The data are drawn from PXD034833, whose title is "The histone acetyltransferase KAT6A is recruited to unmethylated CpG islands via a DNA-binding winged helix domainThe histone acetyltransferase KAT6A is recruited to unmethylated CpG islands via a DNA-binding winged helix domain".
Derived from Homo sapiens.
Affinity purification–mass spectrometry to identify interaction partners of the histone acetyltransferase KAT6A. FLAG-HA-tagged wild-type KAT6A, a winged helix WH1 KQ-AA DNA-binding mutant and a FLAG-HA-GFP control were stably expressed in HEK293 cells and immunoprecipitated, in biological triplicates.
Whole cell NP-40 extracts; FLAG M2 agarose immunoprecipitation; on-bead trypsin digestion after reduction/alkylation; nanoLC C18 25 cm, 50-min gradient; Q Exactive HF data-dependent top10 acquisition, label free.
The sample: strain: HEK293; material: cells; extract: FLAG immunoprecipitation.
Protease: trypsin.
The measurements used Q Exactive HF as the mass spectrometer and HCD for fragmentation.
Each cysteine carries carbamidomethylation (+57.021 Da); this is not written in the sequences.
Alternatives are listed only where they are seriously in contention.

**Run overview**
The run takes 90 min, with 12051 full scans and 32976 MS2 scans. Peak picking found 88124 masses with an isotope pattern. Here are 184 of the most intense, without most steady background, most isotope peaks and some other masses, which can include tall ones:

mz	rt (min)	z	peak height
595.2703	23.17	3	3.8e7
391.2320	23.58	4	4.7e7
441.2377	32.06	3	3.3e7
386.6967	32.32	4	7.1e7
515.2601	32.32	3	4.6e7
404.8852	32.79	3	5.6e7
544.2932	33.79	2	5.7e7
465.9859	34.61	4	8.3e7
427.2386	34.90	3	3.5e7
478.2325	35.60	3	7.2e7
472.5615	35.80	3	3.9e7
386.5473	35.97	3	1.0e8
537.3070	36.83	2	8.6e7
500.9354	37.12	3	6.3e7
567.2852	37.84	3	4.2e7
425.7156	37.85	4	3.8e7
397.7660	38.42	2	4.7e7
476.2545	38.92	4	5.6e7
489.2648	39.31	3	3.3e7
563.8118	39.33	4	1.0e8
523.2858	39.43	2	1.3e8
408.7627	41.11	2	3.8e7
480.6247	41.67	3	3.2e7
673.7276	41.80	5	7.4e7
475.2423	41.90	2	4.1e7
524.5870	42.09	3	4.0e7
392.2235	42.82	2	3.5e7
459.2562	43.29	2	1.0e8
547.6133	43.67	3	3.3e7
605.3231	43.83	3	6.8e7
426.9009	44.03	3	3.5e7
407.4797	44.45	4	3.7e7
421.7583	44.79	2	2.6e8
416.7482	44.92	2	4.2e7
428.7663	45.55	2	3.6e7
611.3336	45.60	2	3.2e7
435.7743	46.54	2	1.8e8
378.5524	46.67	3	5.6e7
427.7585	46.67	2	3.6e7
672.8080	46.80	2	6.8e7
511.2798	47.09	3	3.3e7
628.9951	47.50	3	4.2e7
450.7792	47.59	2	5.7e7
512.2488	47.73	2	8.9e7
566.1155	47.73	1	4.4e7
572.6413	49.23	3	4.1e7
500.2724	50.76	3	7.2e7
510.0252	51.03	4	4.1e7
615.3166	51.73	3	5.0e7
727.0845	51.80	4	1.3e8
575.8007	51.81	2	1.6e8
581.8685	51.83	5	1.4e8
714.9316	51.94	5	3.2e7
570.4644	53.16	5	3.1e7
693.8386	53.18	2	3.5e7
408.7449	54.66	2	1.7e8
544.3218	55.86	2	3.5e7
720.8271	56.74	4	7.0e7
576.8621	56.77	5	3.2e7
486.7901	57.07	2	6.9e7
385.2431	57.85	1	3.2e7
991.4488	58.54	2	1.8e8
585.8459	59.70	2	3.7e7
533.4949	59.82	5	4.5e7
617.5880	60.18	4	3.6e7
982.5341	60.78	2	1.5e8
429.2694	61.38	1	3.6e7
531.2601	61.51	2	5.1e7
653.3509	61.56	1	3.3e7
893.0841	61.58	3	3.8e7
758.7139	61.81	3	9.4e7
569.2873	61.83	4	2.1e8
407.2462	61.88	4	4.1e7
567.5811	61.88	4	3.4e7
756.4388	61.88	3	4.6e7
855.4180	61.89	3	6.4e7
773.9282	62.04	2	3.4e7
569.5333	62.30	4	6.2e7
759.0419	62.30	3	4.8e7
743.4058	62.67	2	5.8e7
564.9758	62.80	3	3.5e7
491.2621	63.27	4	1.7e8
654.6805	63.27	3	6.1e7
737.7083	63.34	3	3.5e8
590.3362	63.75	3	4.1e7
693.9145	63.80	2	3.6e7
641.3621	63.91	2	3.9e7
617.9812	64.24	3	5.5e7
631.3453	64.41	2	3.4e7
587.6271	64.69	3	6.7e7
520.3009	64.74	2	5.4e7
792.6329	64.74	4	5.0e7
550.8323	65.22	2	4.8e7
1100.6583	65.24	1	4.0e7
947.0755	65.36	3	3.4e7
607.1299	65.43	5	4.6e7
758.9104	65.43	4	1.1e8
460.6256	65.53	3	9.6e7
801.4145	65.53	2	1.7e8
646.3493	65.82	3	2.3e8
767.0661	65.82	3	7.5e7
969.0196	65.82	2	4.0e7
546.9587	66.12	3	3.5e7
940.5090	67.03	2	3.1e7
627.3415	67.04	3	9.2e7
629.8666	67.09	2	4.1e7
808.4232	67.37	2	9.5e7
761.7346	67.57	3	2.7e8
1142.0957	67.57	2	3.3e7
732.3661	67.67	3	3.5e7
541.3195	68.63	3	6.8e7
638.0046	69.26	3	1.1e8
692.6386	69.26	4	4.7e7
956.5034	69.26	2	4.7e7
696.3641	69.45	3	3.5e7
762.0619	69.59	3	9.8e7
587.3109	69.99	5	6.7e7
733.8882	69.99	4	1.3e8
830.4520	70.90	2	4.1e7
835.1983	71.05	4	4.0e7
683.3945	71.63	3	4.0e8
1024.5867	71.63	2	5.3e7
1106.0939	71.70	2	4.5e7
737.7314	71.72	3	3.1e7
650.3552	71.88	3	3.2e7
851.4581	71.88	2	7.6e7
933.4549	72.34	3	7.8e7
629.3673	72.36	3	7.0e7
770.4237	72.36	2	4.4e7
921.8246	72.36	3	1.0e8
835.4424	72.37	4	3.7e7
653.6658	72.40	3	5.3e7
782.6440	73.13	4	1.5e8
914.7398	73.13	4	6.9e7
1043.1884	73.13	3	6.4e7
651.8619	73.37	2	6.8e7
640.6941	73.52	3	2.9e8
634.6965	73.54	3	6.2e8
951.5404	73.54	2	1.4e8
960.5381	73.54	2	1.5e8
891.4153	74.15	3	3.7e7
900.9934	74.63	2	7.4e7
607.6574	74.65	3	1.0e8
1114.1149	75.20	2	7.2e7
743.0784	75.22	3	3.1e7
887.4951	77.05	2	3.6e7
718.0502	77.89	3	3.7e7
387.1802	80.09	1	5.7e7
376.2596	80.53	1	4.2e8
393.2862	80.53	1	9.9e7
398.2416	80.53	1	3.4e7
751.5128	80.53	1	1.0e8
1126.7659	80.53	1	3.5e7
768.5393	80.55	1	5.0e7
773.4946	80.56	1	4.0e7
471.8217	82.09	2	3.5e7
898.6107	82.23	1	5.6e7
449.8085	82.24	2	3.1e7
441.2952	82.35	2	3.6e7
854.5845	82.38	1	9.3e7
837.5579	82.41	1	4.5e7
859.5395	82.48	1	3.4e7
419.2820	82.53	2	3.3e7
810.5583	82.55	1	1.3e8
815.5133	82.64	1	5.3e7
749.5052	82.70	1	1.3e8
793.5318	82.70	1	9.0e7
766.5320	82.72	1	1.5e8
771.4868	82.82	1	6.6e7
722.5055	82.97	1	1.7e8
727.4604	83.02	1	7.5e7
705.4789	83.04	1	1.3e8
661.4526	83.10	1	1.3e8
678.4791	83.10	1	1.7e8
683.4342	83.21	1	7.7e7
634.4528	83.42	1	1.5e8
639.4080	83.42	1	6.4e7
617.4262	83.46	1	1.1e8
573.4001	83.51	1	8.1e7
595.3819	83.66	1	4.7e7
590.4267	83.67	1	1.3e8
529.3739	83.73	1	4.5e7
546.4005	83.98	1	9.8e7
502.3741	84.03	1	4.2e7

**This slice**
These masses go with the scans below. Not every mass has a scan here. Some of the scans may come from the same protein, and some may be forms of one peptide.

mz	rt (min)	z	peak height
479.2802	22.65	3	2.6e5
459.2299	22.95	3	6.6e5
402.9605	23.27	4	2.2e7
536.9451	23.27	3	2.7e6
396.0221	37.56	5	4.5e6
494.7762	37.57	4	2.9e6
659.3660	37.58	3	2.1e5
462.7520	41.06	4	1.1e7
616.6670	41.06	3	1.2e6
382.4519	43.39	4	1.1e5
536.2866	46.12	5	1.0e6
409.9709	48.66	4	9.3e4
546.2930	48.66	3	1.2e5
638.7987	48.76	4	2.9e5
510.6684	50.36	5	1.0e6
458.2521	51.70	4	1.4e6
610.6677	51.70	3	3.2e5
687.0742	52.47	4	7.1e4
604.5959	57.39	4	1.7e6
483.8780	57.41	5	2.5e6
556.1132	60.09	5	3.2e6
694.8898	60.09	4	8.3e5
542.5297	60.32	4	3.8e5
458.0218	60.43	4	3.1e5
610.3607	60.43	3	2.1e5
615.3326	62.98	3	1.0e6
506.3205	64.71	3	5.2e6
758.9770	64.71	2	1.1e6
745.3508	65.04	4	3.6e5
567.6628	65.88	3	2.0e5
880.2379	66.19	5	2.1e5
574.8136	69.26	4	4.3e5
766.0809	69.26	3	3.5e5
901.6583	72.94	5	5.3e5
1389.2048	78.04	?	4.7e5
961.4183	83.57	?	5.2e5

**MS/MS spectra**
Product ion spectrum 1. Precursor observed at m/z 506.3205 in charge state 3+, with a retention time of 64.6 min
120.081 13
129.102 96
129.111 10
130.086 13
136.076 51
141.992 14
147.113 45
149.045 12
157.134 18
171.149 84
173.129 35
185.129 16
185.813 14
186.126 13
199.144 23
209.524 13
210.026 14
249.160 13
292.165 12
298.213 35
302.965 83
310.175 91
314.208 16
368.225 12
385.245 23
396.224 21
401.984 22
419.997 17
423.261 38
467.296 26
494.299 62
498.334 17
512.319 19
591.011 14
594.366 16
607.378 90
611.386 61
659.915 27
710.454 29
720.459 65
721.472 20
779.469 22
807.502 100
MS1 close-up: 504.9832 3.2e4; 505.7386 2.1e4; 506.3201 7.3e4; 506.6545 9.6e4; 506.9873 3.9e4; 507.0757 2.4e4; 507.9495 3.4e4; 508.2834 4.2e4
Matches:
1) VVKVANVSLLALYK, 0.99
From: Small ribosomal subunit protein uS12 (RPS23, P62266)
Fragment annotation:
147.113	y1
310.175	y2
423.261	y3
494.299	y4
607.378	y5
720.459	y6
807.502	y7
659.915	y12++
199.144	b2
611.386	b6
710.454	b7
129.102	y1-H2O
130.086	y1-NH3
292.165	y2-H2O
594.366	b6-NH3
779.469	b8-H2O
171.149	a2
157.134	internal-LA-CO
185.129	internal-LA
298.213	internal-LLA
314.208	internal-SLL
385.245	internal-SLLA
136.076	Y immonium

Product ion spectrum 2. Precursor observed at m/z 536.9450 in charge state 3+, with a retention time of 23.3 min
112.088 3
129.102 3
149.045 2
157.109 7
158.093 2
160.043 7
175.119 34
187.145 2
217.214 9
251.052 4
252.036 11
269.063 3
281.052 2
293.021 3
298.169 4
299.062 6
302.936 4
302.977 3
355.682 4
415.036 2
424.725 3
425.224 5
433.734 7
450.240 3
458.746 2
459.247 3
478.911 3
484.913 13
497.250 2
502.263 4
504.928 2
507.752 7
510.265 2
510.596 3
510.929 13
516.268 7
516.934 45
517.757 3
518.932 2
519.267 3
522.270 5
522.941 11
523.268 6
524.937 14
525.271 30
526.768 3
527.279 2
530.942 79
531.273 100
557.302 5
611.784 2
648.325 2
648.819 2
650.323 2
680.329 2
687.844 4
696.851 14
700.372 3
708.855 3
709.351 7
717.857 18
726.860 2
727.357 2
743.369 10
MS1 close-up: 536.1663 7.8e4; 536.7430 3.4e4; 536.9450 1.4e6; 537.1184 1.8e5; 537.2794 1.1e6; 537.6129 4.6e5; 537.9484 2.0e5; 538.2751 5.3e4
Matches:
1) LTRGEADRDTYRR, 0.90
From: Small ribosomal subunit protein eS10 (RPS10, P46783)
Fragment annotation:
175.119	y1
298.169	y4++
355.682	y5++
433.734	y6++
526.768	y8++
557.302	b5
743.369	b7
450.240	b8++
507.752	b9++
717.857	b12++
157.109	y1-H2O
158.093	y1-NH3
424.725	y6-H2O++
425.224	y6-NH3++
517.757	y8-H2O++
708.855	b12-H2O++
709.351	b12-NH3++
187.145	a2
530.942	p-H2O+++
531.273	p-NH3+++
112.088	R-NH3 immonium

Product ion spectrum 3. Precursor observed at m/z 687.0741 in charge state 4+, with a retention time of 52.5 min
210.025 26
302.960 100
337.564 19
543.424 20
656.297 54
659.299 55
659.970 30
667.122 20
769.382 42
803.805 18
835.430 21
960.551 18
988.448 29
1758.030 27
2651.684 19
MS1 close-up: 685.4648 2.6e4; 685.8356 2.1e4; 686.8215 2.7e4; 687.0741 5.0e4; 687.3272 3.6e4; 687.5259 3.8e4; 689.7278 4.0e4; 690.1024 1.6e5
Matches:
1) RSPDEALPGGLSGCSSGSGHSPYALER as its M+1 isotope, 0.60
2) anything else, 0.40
From: Protein PRRC2B (PRRC2B, Q5JSZ5), if the peptide is right
Fragment annotation:
835.430	y7
988.448	y20++
659.299	y20+++
656.297	b6
769.382	b7

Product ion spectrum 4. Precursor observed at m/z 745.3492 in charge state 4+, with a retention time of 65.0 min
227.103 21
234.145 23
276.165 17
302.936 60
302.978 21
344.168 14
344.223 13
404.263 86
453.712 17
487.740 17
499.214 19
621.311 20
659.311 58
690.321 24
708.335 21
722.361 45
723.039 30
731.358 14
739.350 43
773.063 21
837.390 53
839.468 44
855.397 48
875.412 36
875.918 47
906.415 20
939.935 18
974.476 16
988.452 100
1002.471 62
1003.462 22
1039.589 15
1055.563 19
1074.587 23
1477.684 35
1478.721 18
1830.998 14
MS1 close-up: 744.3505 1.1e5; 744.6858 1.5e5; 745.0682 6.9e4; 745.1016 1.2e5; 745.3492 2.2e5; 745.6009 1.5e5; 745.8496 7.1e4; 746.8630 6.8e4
Matches:
1) SEHGPISFFPESGQPECLKEMNLESK as its M+1 isotope, 0.90
From: Zinc finger protein 512 (ZNF512, Q96ME7)
Fragment annotation:
234.145	y2
1477.684	y12
739.350	y12++
875.412	y15++
939.935	y16++
988.452	y17++
659.311	y17+++
621.311	b6
708.335	b7
855.397	b8
1002.471	b9
690.321	b7-H2O
837.390	b8-H2O
974.476	a9
227.103	internal-PE
499.214	internal-PESGQ
875.918	y15++ 13C

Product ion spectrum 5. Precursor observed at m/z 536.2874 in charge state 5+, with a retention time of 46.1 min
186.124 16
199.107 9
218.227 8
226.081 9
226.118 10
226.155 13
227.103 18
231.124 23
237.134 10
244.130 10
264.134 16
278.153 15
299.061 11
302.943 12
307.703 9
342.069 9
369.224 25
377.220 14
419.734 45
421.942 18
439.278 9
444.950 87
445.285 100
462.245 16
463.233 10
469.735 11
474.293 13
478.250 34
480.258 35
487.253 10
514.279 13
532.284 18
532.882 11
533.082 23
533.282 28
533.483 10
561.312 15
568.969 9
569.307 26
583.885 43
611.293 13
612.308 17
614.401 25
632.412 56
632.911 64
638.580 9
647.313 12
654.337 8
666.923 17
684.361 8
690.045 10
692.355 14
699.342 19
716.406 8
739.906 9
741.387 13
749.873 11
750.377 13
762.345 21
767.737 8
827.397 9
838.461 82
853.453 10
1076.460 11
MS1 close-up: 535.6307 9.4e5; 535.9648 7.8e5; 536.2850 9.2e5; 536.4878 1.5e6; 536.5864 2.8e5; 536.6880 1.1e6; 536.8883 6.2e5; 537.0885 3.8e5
Matches:
1) KDVHMPKHPELADKNVPNLHVMK, 0.99
From: Small ribosomal subunit protein eS10 (RPS10, P46783) (or a close relative)
Fragment annotation:
278.153	y2
377.220	y3
514.279	y4
838.461	y7
419.734	y7++
739.906	y13++
568.969	y15+++
244.130	b2
480.258	b4
611.293	b5
487.253	b8++
692.355	b12++
749.873	b13++
684.361	b18+++
767.737	b20+++
226.118	b2-H2O
227.103	b2-NH3
462.245	b4-H2O
463.233	b4-NH3
478.250	b8-H2O++
532.882	p-NH3^5
561.312	internal-PNLHV
533.082	p-NH3^5 13C
533.282	p-NH3^5 13C2
533.483	p-NH3^5 13C3
750.377	b13++ 13C
Another precursor seems to contribute: ARPATDSFDDYPPR, charge 3, m/z 536.59; its peaks: y3 369.224, y4 532.284, b6 612.308, y5 647.313, b7 699.342, b10 1076.460

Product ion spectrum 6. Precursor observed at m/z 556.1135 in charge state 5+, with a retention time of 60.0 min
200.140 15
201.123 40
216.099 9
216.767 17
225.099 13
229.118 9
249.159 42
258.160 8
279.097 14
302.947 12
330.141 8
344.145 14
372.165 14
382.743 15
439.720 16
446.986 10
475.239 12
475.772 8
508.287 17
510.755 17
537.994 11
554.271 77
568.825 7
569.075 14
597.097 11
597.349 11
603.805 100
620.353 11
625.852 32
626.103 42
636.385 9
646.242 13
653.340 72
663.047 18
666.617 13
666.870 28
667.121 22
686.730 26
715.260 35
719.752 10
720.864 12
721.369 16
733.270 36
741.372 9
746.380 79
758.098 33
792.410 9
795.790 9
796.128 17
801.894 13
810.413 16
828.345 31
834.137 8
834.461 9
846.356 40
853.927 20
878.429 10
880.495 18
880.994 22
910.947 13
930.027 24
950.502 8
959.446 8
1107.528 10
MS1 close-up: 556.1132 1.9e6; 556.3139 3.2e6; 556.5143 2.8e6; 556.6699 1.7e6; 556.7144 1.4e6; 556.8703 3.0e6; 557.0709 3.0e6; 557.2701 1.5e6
Matches:
1) LYDIDVAKVNTLIRPDGEKKAYVR, 0.99
From: Large ribosomal subunit protein uL23 (RPL23A, P62750)
Fragment annotation:
508.287	y4
636.385	y5
382.743	y6++
475.772	y8++
880.495	y15++
930.027	y16++
620.353	y16+++
663.047	y17+++
686.730	y18+++
719.752	y19+++
758.098	y20+++
795.790	y21+++
834.137	y22+++
249.159	a2
796.128	y21+++ 13C
880.994	y15++ 13C

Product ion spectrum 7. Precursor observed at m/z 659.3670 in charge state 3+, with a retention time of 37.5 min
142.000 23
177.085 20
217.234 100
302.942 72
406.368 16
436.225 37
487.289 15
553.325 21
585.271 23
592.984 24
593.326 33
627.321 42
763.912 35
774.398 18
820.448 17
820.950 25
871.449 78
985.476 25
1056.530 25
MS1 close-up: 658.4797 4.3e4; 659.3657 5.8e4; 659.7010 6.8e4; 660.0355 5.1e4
Matches:
1) KAHLGTALKANPFGGASHAK, 0.90
From: Small ribosomal subunit protein uS12 (RPS23, P62266)
Fragment annotation:
627.321	y7
774.398	y8
871.449	y9
436.225	y9++
985.476	y10
1056.530	y11
763.912	y16++
820.448	y17++
592.984	y18+++
553.325	b11++
820.950	y17++ 13C

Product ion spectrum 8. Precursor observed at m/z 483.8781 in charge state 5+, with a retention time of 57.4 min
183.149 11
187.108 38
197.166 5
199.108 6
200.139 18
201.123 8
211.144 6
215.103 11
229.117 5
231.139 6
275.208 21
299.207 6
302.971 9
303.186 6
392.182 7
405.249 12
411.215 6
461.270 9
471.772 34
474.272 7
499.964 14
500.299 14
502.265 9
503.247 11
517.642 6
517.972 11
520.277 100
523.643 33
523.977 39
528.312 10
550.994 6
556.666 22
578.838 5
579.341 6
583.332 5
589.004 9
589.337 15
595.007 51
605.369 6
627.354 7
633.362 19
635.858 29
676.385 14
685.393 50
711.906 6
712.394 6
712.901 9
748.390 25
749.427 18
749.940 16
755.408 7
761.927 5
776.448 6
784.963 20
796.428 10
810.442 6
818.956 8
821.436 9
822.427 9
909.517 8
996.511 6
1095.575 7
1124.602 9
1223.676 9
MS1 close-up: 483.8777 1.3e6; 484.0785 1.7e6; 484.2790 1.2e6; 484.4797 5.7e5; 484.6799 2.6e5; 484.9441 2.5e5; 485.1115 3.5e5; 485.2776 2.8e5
Matches:
1) KLYDIDVAKVNTLIRPDGEKK, 0.99
From: Large ribosomal subunit protein uL23 (RPL23A, P62750)
Fragment annotation:
275.208	y2
461.270	y4
231.139	y4++
471.772	y8++
528.312	y9++
578.838	y10++
635.858	y11++
685.393	y12++
499.964	y13+++
784.963	y14++
523.643	y14+++
556.666	y15+++
595.007	y16+++
405.249	b3
520.277	b4
633.362	b5
748.390	b6
676.385	y12-H2O++
776.448	y14-NH3++
502.265	b4-H2O
503.247	b4-NH3
605.369	a5
187.108	internal-DV-CO
200.139	internal-AK
201.123	internal-DI-CO
215.103	internal-DV
229.117	internal-DI
299.207	internal-VAK
392.182	internal-LYD
500.299	y13+++ 13C
523.977	y14+++ 13C
579.341	y10++ 13C

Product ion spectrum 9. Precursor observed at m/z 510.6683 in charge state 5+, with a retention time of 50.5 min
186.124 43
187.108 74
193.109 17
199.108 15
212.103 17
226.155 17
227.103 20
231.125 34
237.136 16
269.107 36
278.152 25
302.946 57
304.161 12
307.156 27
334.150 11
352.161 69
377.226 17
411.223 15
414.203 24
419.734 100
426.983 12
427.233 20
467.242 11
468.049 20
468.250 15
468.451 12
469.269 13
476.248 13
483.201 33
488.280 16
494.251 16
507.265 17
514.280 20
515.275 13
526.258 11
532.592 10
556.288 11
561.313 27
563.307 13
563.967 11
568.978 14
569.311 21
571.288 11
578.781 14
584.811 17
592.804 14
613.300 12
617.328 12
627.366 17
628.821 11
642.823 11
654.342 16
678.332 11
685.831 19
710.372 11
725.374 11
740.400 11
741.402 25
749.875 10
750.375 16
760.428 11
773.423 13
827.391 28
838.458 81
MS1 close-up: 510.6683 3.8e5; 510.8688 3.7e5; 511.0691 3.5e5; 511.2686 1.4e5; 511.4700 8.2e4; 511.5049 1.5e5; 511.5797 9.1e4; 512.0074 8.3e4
Relative to scan 5, this peptide measures about 128.10 Da lighter. Recurring here: that scan's y2, y3, y4, y7, y7++ and y15+++. Shifted by that mass, divided by the ion's charge: that scan's b4 to 352.161 (b3 here), b5 to 483.201 (b4 here), b13++ to 685.831 (b12++ here).
Matches:
1) DVHMPKHPELADKNVPNLHVMK, 0.99
From: Small ribosomal subunit protein eS10 (RPS10, P46783) (or a close relative)
Fragment annotation:
278.152	y2
377.226	y3
514.280	y4
627.366	y5
741.402	y6
838.458	y7
419.734	y7++
469.269	y8++
568.978	y15+++
352.161	b3
483.201	b4
592.804	b10++
685.831	b12++
749.875	b13++
571.288	b15+++
411.223	y7-NH3++
334.150	b3-H2O
827.391	b7-H2O
414.203	b7-H2O++
187.108	a2
507.265	p-NH3^5
199.108	internal-PE-CO
212.103	internal-PN
226.155	internal-PK
227.103	internal-PE
237.136	internal-VH
269.107	internal-HM
494.251	internal-HMPK
561.313	internal-PNLHV
654.342	internal-PELADK
569.311	y15+++ 13C
750.375	b13++ 13C

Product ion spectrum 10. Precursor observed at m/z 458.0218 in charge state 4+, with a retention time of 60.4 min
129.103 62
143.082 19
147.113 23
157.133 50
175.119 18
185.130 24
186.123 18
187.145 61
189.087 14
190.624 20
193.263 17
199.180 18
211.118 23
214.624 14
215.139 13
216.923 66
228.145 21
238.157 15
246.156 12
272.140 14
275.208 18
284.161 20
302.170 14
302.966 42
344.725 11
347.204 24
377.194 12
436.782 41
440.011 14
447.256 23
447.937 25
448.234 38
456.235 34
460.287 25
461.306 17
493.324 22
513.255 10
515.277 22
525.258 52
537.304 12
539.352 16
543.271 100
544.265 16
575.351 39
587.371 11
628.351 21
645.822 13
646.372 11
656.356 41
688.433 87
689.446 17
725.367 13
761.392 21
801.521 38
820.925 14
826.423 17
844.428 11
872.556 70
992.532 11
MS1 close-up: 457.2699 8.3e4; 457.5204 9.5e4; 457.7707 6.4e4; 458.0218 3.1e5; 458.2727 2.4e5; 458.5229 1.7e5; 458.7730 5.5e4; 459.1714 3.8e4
Matches:
1) ARPMSLSTIAILNSVKK, 0.99
From: Condensin-2 complex subunit D3 (NCAPD3, P42695)
Fragment annotation:
147.113	y1
275.208	y2
461.306	y4
575.351	y5
688.433	y6
344.725	y6++
801.521	y7
872.556	y8
436.782	y8++
493.324	y9++
587.371	y11++
228.145	b2
456.235	b4
543.271	b5
272.140	b5++
656.356	b6
844.428	b8
129.103	y1-H2O
211.118	b2-NH3
525.258	b5-H2O
826.423	b8-H2O
515.277	a5
157.133	internal-IA-CO
185.130	internal-IA
187.145	internal-TI-CO
189.087	internal-ST
215.139	internal-TI
284.161	internal-LST-H2O
302.170	internal-LST

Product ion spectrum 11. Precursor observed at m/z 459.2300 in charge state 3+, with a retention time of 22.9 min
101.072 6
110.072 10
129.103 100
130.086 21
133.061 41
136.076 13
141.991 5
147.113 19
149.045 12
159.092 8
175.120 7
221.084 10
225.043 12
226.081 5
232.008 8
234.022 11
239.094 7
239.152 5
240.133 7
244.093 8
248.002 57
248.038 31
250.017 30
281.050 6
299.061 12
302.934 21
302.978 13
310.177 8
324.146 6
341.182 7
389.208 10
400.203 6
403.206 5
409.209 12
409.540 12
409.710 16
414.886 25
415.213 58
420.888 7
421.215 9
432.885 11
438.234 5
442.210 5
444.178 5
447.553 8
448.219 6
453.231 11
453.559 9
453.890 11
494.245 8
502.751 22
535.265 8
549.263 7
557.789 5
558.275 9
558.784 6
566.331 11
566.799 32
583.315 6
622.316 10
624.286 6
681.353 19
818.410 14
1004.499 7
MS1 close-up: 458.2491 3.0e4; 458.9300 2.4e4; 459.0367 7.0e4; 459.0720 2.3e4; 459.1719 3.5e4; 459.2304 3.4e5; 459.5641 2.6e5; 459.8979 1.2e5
Matches:
1) DQKWHDKQYK, 0.99
From: Small ribosomal subunit protein uS12 (RPS23, P62266)
Fragment annotation:
147.113	y1
310.177	y2
438.234	y3
566.331	y4
681.353	y5
341.182	y5++
818.410	y6
409.710	y6++
1004.499	y7
502.751	y7++
566.799	y8++
420.888	y9+++
244.093	b2
558.275	b4
129.103	y1-H2O
130.086	y1-NH3
421.215	y3-NH3
494.245	y7-NH3++
557.789	y8-H2O++
622.316	y9-NH3++
226.081	b2-H2O
453.231	p-H2O+++
453.559	p-NH3+++
101.072	Q immonium
110.072	H immonium
136.076	Y immonium
159.092	W immonium
453.890	p-NH3+++ 13C

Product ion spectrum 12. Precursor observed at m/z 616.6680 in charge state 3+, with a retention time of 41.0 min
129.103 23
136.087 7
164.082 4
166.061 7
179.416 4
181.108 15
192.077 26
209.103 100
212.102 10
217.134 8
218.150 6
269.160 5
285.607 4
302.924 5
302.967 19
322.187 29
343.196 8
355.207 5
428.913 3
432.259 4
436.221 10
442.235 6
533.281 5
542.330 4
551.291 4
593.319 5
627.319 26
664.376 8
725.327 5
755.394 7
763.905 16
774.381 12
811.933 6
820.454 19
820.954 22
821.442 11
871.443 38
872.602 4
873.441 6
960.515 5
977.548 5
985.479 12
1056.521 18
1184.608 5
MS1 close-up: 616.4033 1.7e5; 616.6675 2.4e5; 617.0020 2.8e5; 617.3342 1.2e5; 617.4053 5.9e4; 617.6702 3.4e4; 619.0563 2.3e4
Against scan 7, this peptide measures about 128.10 Da lighter. Recurring here: that scan's y7, y8, y9, y9++, y10, y11, y16++ and y17++.
Matches:
1) AHLGTALKANPFGGASHAK, 0.99
From: Small ribosomal subunit protein uS12 (RPS23, P62266)
Fragment annotation:
218.150	y2
355.207	y3
442.235	y4
627.319	y7
774.381	y8
871.443	y9
436.221	y9++
985.479	y10
1056.521	y11
1184.608	y12
763.905	y16++
820.454	y17++
209.103	b2
322.187	b3
551.291	b6
664.376	b7
432.259	b9++
977.548	b10
129.103	y1-H2O
755.394	y16-NH3++
811.933	y17-NH3++
533.281	b6-H2O
960.515	b10-NH3
181.108	a2
212.102	internal-NP
343.196	internal-LGTA
820.954	y17++ 13C

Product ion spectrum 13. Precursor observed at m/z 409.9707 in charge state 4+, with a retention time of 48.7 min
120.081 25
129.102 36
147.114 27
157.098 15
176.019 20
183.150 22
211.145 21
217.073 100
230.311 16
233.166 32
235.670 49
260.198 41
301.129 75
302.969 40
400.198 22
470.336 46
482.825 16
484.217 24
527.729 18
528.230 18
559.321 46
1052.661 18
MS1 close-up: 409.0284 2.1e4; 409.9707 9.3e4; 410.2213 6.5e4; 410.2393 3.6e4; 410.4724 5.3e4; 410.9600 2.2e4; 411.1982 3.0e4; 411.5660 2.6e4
Matches:
1) YHVMANHNSLPILK, 0.99
From: Zinc finger protein 512 (ZNF512, Q96ME7)
Fragment annotation:
147.114	y1
260.198	y2
470.336	y4
235.670	y4++
301.129	b2
400.198	b3
484.217	b8++
527.729	b9++
129.102	y1-H2O
183.150	internal-LP-CO
211.145	internal-LP
528.230	b9++ 13C

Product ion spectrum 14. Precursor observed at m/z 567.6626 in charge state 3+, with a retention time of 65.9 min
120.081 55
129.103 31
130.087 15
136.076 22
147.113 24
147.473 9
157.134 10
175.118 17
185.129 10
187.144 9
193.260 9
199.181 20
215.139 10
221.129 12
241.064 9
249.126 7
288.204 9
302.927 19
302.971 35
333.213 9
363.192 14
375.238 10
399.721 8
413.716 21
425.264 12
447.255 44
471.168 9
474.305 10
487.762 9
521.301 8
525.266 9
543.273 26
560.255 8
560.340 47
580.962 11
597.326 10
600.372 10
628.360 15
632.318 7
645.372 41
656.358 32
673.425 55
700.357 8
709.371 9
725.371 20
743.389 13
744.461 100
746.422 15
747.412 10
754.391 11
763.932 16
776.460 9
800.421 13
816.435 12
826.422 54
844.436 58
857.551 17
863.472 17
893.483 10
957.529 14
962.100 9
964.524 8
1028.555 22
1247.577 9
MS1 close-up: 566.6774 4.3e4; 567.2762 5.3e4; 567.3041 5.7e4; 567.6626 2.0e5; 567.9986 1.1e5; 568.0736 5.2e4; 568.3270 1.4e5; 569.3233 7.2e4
Relative to scan 10, the neutral mass is about 128.09 Da lighter. The peaks in common include that scan's b5, b6, b8 and y1. Moved by the same mass: that scan's y4 to 333.213 (y3 here), y5 to 447.255 (y4 here), y6 to 560.340 (y5 here), y7 to 673.425 (y6 here), y8 to 744.461 (y7 here).
Matches:
1) ARPMSLSTIAILNSVK, 0.99
From: Condensin-2 complex subunit D3 (NCAPD3, P42695)
Fragment annotation:
147.113	y1
333.213	y3
447.255	y4
560.340	y5
673.425	y6
744.461	y7
857.551	y8
543.273	b5
656.358	b6
743.389	b7
844.436	b8
957.529	b9
1028.555	b10
129.103	y1-H2O
130.087	y1-NH3
525.266	b5-H2O
725.371	b7-H2O
363.192	b7-H2O++
826.422	b8-H2O
413.716	b8-H2O++
628.360	a6
816.435	a8
157.134	internal-IA-CO
185.129	internal-IA
187.144	internal-TI-CO
215.139	internal-TI

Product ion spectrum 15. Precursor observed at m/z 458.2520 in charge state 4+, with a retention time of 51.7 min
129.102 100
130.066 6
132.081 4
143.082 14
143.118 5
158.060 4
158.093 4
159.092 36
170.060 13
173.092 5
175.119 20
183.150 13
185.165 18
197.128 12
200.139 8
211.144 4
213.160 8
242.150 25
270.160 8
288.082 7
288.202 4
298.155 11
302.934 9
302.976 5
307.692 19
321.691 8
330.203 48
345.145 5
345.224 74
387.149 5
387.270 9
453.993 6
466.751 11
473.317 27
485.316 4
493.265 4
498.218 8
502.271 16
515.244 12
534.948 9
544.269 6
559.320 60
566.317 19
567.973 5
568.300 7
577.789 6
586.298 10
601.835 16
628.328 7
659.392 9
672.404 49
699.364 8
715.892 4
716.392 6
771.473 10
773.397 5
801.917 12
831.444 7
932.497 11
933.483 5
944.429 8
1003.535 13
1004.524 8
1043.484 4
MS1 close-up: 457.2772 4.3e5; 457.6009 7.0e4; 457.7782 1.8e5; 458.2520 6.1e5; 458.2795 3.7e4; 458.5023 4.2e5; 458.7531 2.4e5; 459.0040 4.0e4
Matches:
1) KVGDDIAKATGDWKGLR, 0.99
From: Large ribosomal subunit protein uL11 (RPL12, P30050)
Fragment annotation:
175.119	y1
288.202	y2
345.224	y3
473.317	y4
659.392	y5
330.203	y5++
831.444	y7
932.497	y8
466.751	y8++
1003.535	y9
502.271	y9++
566.317	y10++
601.835	y11++
715.892	y13++
773.397	y14++
801.917	y15++
534.948	y15+++
567.973	y16+++
515.244	b5
628.328	b6
699.364	b7
586.298	b12++
158.093	y1-NH3
321.691	y5-NH3++
493.265	y9-H2O++
211.144	b2-NH3
498.218	b5-NH3
577.789	b12-NH3++
453.993	p-NH3++++
173.092	internal-AT
200.139	internal-AK
288.082	internal-GDD
387.149	internal-VGDD
159.092	W immonium
716.392	y13++ 13C

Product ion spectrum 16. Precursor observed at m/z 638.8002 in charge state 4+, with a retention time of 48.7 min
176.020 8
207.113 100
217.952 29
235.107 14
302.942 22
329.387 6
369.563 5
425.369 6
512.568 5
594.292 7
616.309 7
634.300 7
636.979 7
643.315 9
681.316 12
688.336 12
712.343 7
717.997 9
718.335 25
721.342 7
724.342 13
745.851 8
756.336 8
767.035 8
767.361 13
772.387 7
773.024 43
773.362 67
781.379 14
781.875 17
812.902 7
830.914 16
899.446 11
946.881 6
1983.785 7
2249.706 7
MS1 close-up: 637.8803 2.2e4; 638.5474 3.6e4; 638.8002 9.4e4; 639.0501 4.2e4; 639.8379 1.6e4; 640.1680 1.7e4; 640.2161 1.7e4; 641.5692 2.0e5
Matches:
1) SFFQDEHVADSENAENRPFRR as its M+1 isotope, 0.90
From: Protein PRRC2B (PRRC2B, Q5JSZ5)
Fragment annotation:
688.336	y11++
745.851	y12++
781.379	y13++
830.914	y14++
899.446	y15++
681.316	y17+++
773.024	y19+++
235.107	b2
772.387	y13-H2O++
207.113	a2
634.300	p-NH3++++
773.362	y19+++ 13C
781.875	y13++ 13C

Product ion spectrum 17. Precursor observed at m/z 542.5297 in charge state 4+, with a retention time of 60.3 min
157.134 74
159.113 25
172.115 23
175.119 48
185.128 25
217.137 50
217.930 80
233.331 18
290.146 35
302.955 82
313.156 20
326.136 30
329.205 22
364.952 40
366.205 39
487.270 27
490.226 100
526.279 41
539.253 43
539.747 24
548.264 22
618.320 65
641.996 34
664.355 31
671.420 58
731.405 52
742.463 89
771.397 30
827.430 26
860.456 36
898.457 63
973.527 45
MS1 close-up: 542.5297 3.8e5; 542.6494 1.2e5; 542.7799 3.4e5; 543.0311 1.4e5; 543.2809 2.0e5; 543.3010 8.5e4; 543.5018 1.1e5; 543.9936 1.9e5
Matches:
1) MLHNHFDLSVIELKAEDR, 0.90
From: Cell division control protein 45 homolog (CDC45, O75419)
Fragment annotation:
175.119	y1
290.146	y2
490.226	y4
618.320	y5
731.405	y6
366.205	y6++
860.456	y7
973.527	y8
487.270	y8++
827.430	y14-H2O++
539.253	b9-H2O++
539.747	b9-NH3++
217.137	a2

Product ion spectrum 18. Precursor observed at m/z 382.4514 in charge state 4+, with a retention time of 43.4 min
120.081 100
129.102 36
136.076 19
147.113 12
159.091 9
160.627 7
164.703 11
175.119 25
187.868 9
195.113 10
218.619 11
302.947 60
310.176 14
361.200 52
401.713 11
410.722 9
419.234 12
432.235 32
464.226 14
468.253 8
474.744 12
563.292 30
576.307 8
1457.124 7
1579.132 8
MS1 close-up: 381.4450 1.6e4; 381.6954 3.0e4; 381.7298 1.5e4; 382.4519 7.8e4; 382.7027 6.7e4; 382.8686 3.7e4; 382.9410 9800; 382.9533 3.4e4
Matches:
1) SRGYVKEQFAWR, 0.99
From: Small ribosomal subunit protein eS10 (RPS10, P46783)
Fragment annotation:
175.119	y1
361.200	y2
432.235	y3
464.226	b4
563.292	b5
410.722	b7++
474.744	b8++
401.713	b7-H2O++
120.081	F immonium
136.076	Y immonium
159.091	W immonium

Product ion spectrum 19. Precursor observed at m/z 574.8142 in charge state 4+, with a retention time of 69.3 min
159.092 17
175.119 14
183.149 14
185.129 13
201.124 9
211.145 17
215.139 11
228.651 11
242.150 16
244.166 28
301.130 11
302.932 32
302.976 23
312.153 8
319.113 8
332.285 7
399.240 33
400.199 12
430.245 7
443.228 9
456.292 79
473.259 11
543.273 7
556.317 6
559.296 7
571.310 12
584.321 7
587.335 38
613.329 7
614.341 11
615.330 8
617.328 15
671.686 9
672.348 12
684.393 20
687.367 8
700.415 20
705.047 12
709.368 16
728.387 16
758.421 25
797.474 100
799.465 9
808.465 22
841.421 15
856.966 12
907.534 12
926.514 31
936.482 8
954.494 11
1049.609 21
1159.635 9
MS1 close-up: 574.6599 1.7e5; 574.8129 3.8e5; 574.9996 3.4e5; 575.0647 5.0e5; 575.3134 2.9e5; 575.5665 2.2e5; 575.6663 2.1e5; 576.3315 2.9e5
Matches:
1) IAVYHLQELASAELAKEWPK, 0.99
From: Zinc finger protein 512 (ZNF512, Q96ME7)
Fragment annotation:
244.166	y2
430.245	y3
758.421	y6
615.330	y11++
856.966	y15++
617.328	y16+++
671.686	y17+++
728.387	y19+++
185.129	b2
584.321	b5
613.329	b11++
400.199	internal-VYH
159.092	W immonium

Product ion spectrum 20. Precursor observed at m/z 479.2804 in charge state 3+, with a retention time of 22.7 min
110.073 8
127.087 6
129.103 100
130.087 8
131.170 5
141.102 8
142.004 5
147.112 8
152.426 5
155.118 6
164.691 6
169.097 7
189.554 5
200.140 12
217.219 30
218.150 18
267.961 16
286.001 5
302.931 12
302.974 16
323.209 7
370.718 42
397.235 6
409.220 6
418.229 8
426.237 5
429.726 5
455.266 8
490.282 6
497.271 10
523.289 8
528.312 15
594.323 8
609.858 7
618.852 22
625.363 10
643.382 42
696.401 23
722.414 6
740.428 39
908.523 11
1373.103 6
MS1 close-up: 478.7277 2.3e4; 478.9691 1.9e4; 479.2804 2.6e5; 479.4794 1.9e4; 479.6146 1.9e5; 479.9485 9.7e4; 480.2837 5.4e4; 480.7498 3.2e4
Matches:
1) AKKEAPAPPKAEAK, 0.99
From: Large ribosomal subunit protein uL23 (RPL23A, P62750)
Fragment annotation:
147.112	y1
218.150	y2
418.229	y4
643.382	y6
740.428	y7
370.718	y7++
908.523	y9
490.282	y10++
618.852	y12++
200.140	b2
528.312	b5
625.363	b6
696.401	b7
397.235	b8++
129.103	y1-H2O
130.087	y1-NH3
722.414	y7-H2O
141.102	internal-AP-CO
169.097	internal-AP
323.209	internal-PPK
426.237	internal-KEAP
497.271	internal-PKAEA
523.289	internal-PPKAE
594.323	internal-PPKAEA

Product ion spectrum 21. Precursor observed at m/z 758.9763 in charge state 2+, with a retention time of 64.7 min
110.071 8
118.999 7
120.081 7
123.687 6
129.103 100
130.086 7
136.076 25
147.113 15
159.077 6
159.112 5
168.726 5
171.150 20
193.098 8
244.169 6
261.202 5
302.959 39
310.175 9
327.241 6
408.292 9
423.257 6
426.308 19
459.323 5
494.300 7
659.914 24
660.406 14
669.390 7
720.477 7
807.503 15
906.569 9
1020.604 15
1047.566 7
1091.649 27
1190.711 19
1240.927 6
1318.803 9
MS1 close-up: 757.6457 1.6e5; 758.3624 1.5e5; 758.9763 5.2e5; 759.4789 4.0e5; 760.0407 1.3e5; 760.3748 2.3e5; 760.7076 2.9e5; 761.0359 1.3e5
Same neutral mass as scan 1, in a different charge state and at about the same time. The peaks in common include that scan's y1, y2, y3, y4, y7 and y12++.
Matches:
1) VVKVANVSLLALYK, 0.99
From: Small ribosomal subunit protein uS12 (RPS23, P62266)
Fragment annotation:
147.113	y1
310.175	y2
423.257	y3
494.300	y4
720.477	y6
807.503	y7
906.569	y8
1020.604	y9
1091.649	y10
1190.711	y11
1318.803	y12
659.914	y12++
327.241	b3
426.308	b4
129.103	y1-H2O
130.086	y1-NH3
408.292	b4-H2O
171.150	a2
136.076	Y immonium

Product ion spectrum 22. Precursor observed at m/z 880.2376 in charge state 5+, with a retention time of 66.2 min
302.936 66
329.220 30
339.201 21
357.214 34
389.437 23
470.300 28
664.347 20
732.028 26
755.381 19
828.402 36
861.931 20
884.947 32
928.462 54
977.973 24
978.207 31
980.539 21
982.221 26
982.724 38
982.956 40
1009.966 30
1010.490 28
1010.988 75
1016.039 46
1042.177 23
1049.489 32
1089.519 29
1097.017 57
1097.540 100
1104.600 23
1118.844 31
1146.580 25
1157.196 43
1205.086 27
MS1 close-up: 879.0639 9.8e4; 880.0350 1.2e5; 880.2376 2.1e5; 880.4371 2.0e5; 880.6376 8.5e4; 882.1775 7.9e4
Matches:
1) SLGVLPFTLNSGSPEKTCSQVSSYSLEQESNGEIEHVTKR as its M+2 isotope, 0.55
2) anything else, 0.45
From: Condensin-2 complex subunit D3 (NCAPD3, P42695), if the peptide is right
Fragment annotation:
828.402	y14++
884.947	y15++
928.462	y16++
1097.017	y19++
1146.580	y20++
1089.519	y29+++
357.214	b4
470.300	b5
755.381	y13-NH3++
339.201	b4-H2O
329.220	a4

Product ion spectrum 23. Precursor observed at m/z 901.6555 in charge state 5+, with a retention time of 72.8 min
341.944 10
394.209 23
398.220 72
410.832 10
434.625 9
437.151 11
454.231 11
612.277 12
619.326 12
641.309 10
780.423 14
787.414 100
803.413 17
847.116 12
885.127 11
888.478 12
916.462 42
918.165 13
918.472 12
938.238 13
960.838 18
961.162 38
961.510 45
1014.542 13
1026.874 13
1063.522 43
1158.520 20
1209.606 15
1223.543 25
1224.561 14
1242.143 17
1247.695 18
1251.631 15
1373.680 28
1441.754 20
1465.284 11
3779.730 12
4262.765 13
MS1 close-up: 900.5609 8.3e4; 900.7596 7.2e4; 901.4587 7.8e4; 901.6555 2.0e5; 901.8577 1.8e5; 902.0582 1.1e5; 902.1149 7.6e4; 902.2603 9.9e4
Matches:
1) IHFPLATYAPVISAEKAYHEQLTVAEITNACFEPANQMVK as its M+2 isotope, 0.35
2) IHFPLATYAPVISAEKAYHEQLTVAEITN[+0.9840]ACFEPANQMVK as its M+1 isotope, 0.15
3) IHFPLATYAPVISAEKAYHEQ[+0.9840]LTVAEITNACFEPANQMVK as its M+1 isotope, 0.05
4) anything else, 0.45
Deamidation and a 13C precursor both add about 1 Da.
From: Tubulin alpha-1C chain (TUBA1C, Q9BQE3), if the peptide is right
Fragment annotation (first sequence):
619.326	y5
787.414	y7
394.209	y7++
916.462	y8
1063.522	y9
1223.543	y10
612.277	y10++
398.220	b3
1014.542	b9
960.838	b26+++
437.151	internal-CFE
641.309	internal-PANQMV

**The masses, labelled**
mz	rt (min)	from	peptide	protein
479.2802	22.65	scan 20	AKKEAPAPPKAEAK	RPL23A
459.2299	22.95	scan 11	DQKWHDKQYK	RPS23
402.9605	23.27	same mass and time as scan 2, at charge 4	LTRGEADRDTYRR	RPS10
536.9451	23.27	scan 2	LTRGEADRDTYRR	RPS10
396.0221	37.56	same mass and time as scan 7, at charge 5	KAHLGTALKANPFGGASHAK	RPS23
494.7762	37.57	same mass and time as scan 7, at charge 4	KAHLGTALKANPFGGASHAK	RPS23
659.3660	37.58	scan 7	KAHLGTALKANPFGGASHAK	RPS23
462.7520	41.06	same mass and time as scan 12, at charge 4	AHLGTALKANPFGGASHAK	RPS23
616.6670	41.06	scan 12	AHLGTALKANPFGGASHAK	RPS23
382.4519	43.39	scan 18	SRGYVKEQFAWR	RPS10
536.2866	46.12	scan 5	KDVHMPKHPELADKNVPNLHVMK	RPS10 (or a close relative)
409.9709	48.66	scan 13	YHVMANHNSLPILK	ZNF512
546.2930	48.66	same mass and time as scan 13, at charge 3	YHVMANHNSLPILK	ZNF512
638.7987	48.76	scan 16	SFFQDEHVADSENAENRPFRR as its M+1 isotope	PRRC2B
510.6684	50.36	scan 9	DVHMPKHPELADKNVPNLHVMK	RPS10 (or a close relative)
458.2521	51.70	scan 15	KVGDDIAKATGDWKGLR	RPL12
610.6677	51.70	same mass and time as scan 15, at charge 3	KVGDDIAKATGDWKGLR	RPL12
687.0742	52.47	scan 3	RSPDEALPGGLSGCSSGSGHSPYALER as its M+1 isotope (uncertain)	PRRC2B, if the peptide is right
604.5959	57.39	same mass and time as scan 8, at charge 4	KLYDIDVAKVNTLIRPDGEKK	RPL23A
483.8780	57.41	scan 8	KLYDIDVAKVNTLIRPDGEKK	RPL23A
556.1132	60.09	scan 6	LYDIDVAKVNTLIRPDGEKKAYVR	RPL23A
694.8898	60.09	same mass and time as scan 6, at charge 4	LYDIDVAKVNTLIRPDGEKKAYVR	RPL23A
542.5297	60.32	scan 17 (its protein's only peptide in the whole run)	MLHNHFDLSVIELKAEDR	CDC45 (rests on one peptide)
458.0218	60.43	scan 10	ARPMSLSTIAILNSVKK	NCAPD3
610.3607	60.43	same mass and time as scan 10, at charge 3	ARPMSLSTIAILNSVKK	NCAPD3
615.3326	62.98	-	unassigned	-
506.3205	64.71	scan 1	VVKVANVSLLALYK	RPS23
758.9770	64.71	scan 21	VVKVANVSLLALYK	RPS23
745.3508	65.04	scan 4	SEHGPISFFPESGQPECLKEMNLESK as its M+1 isotope	ZNF512
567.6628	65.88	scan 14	ARPMSLSTIAILNSVK	NCAPD3
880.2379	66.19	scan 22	SLGVLPFTLNSGSPEKTCSQVSSYSLEQESNGEIEHVTKR as its M+2 isotope (uncertain)	NCAPD3, if the peptide is right
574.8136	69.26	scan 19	IAVYHLQELASAELAKEWPK	ZNF512
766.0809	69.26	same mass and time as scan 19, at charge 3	IAVYHLQELASAELAKEWPK	ZNF512
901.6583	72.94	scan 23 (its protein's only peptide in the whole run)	IHFPLATYAPVISAEKAYHEQLTVAEITNACFEPANQMVK as its M+2 isotope (only a guess)	TUBA1C, if the peptide is right (rests on one peptide)
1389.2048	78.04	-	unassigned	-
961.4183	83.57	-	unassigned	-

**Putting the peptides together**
- Scans 1, 7, 11, 12 and 21: 4 peptides of Small ribosomal subunit protein uS12 (RPS23, P62266). These scans cover residues 19-48 and 122-135 of its 143 residues.
- Scans 2, 5, 9 and 18: 4 peptides of Small ribosomal subunit protein eS10 (RPS10, P46783). These scans cover residues 25-47, 54-65 and 117-129 of its 165 residues. 2 of the peptides could also come from a close relative.
- Scans 4, 13 and 19: 3 peptides of Zinc finger protein 512 (ZNF512, Q96ME7). These scans cover residues 214-227, 308-333 and 345-364 of its 567 residues.
- Scans 6, 8 and 20: 3 peptides of Large ribosomal subunit protein uL23 (RPL23A, P62750). These scans cover residues 5-18 and 115-139 of its 156 residues.
- Scans 10 and 14: 2 peptides of Condensin-2 complex subunit D3 (NCAPD3, P42695). These scans cover residues 1344-1360 of its 1498 residues. Scan 22 may belong here too.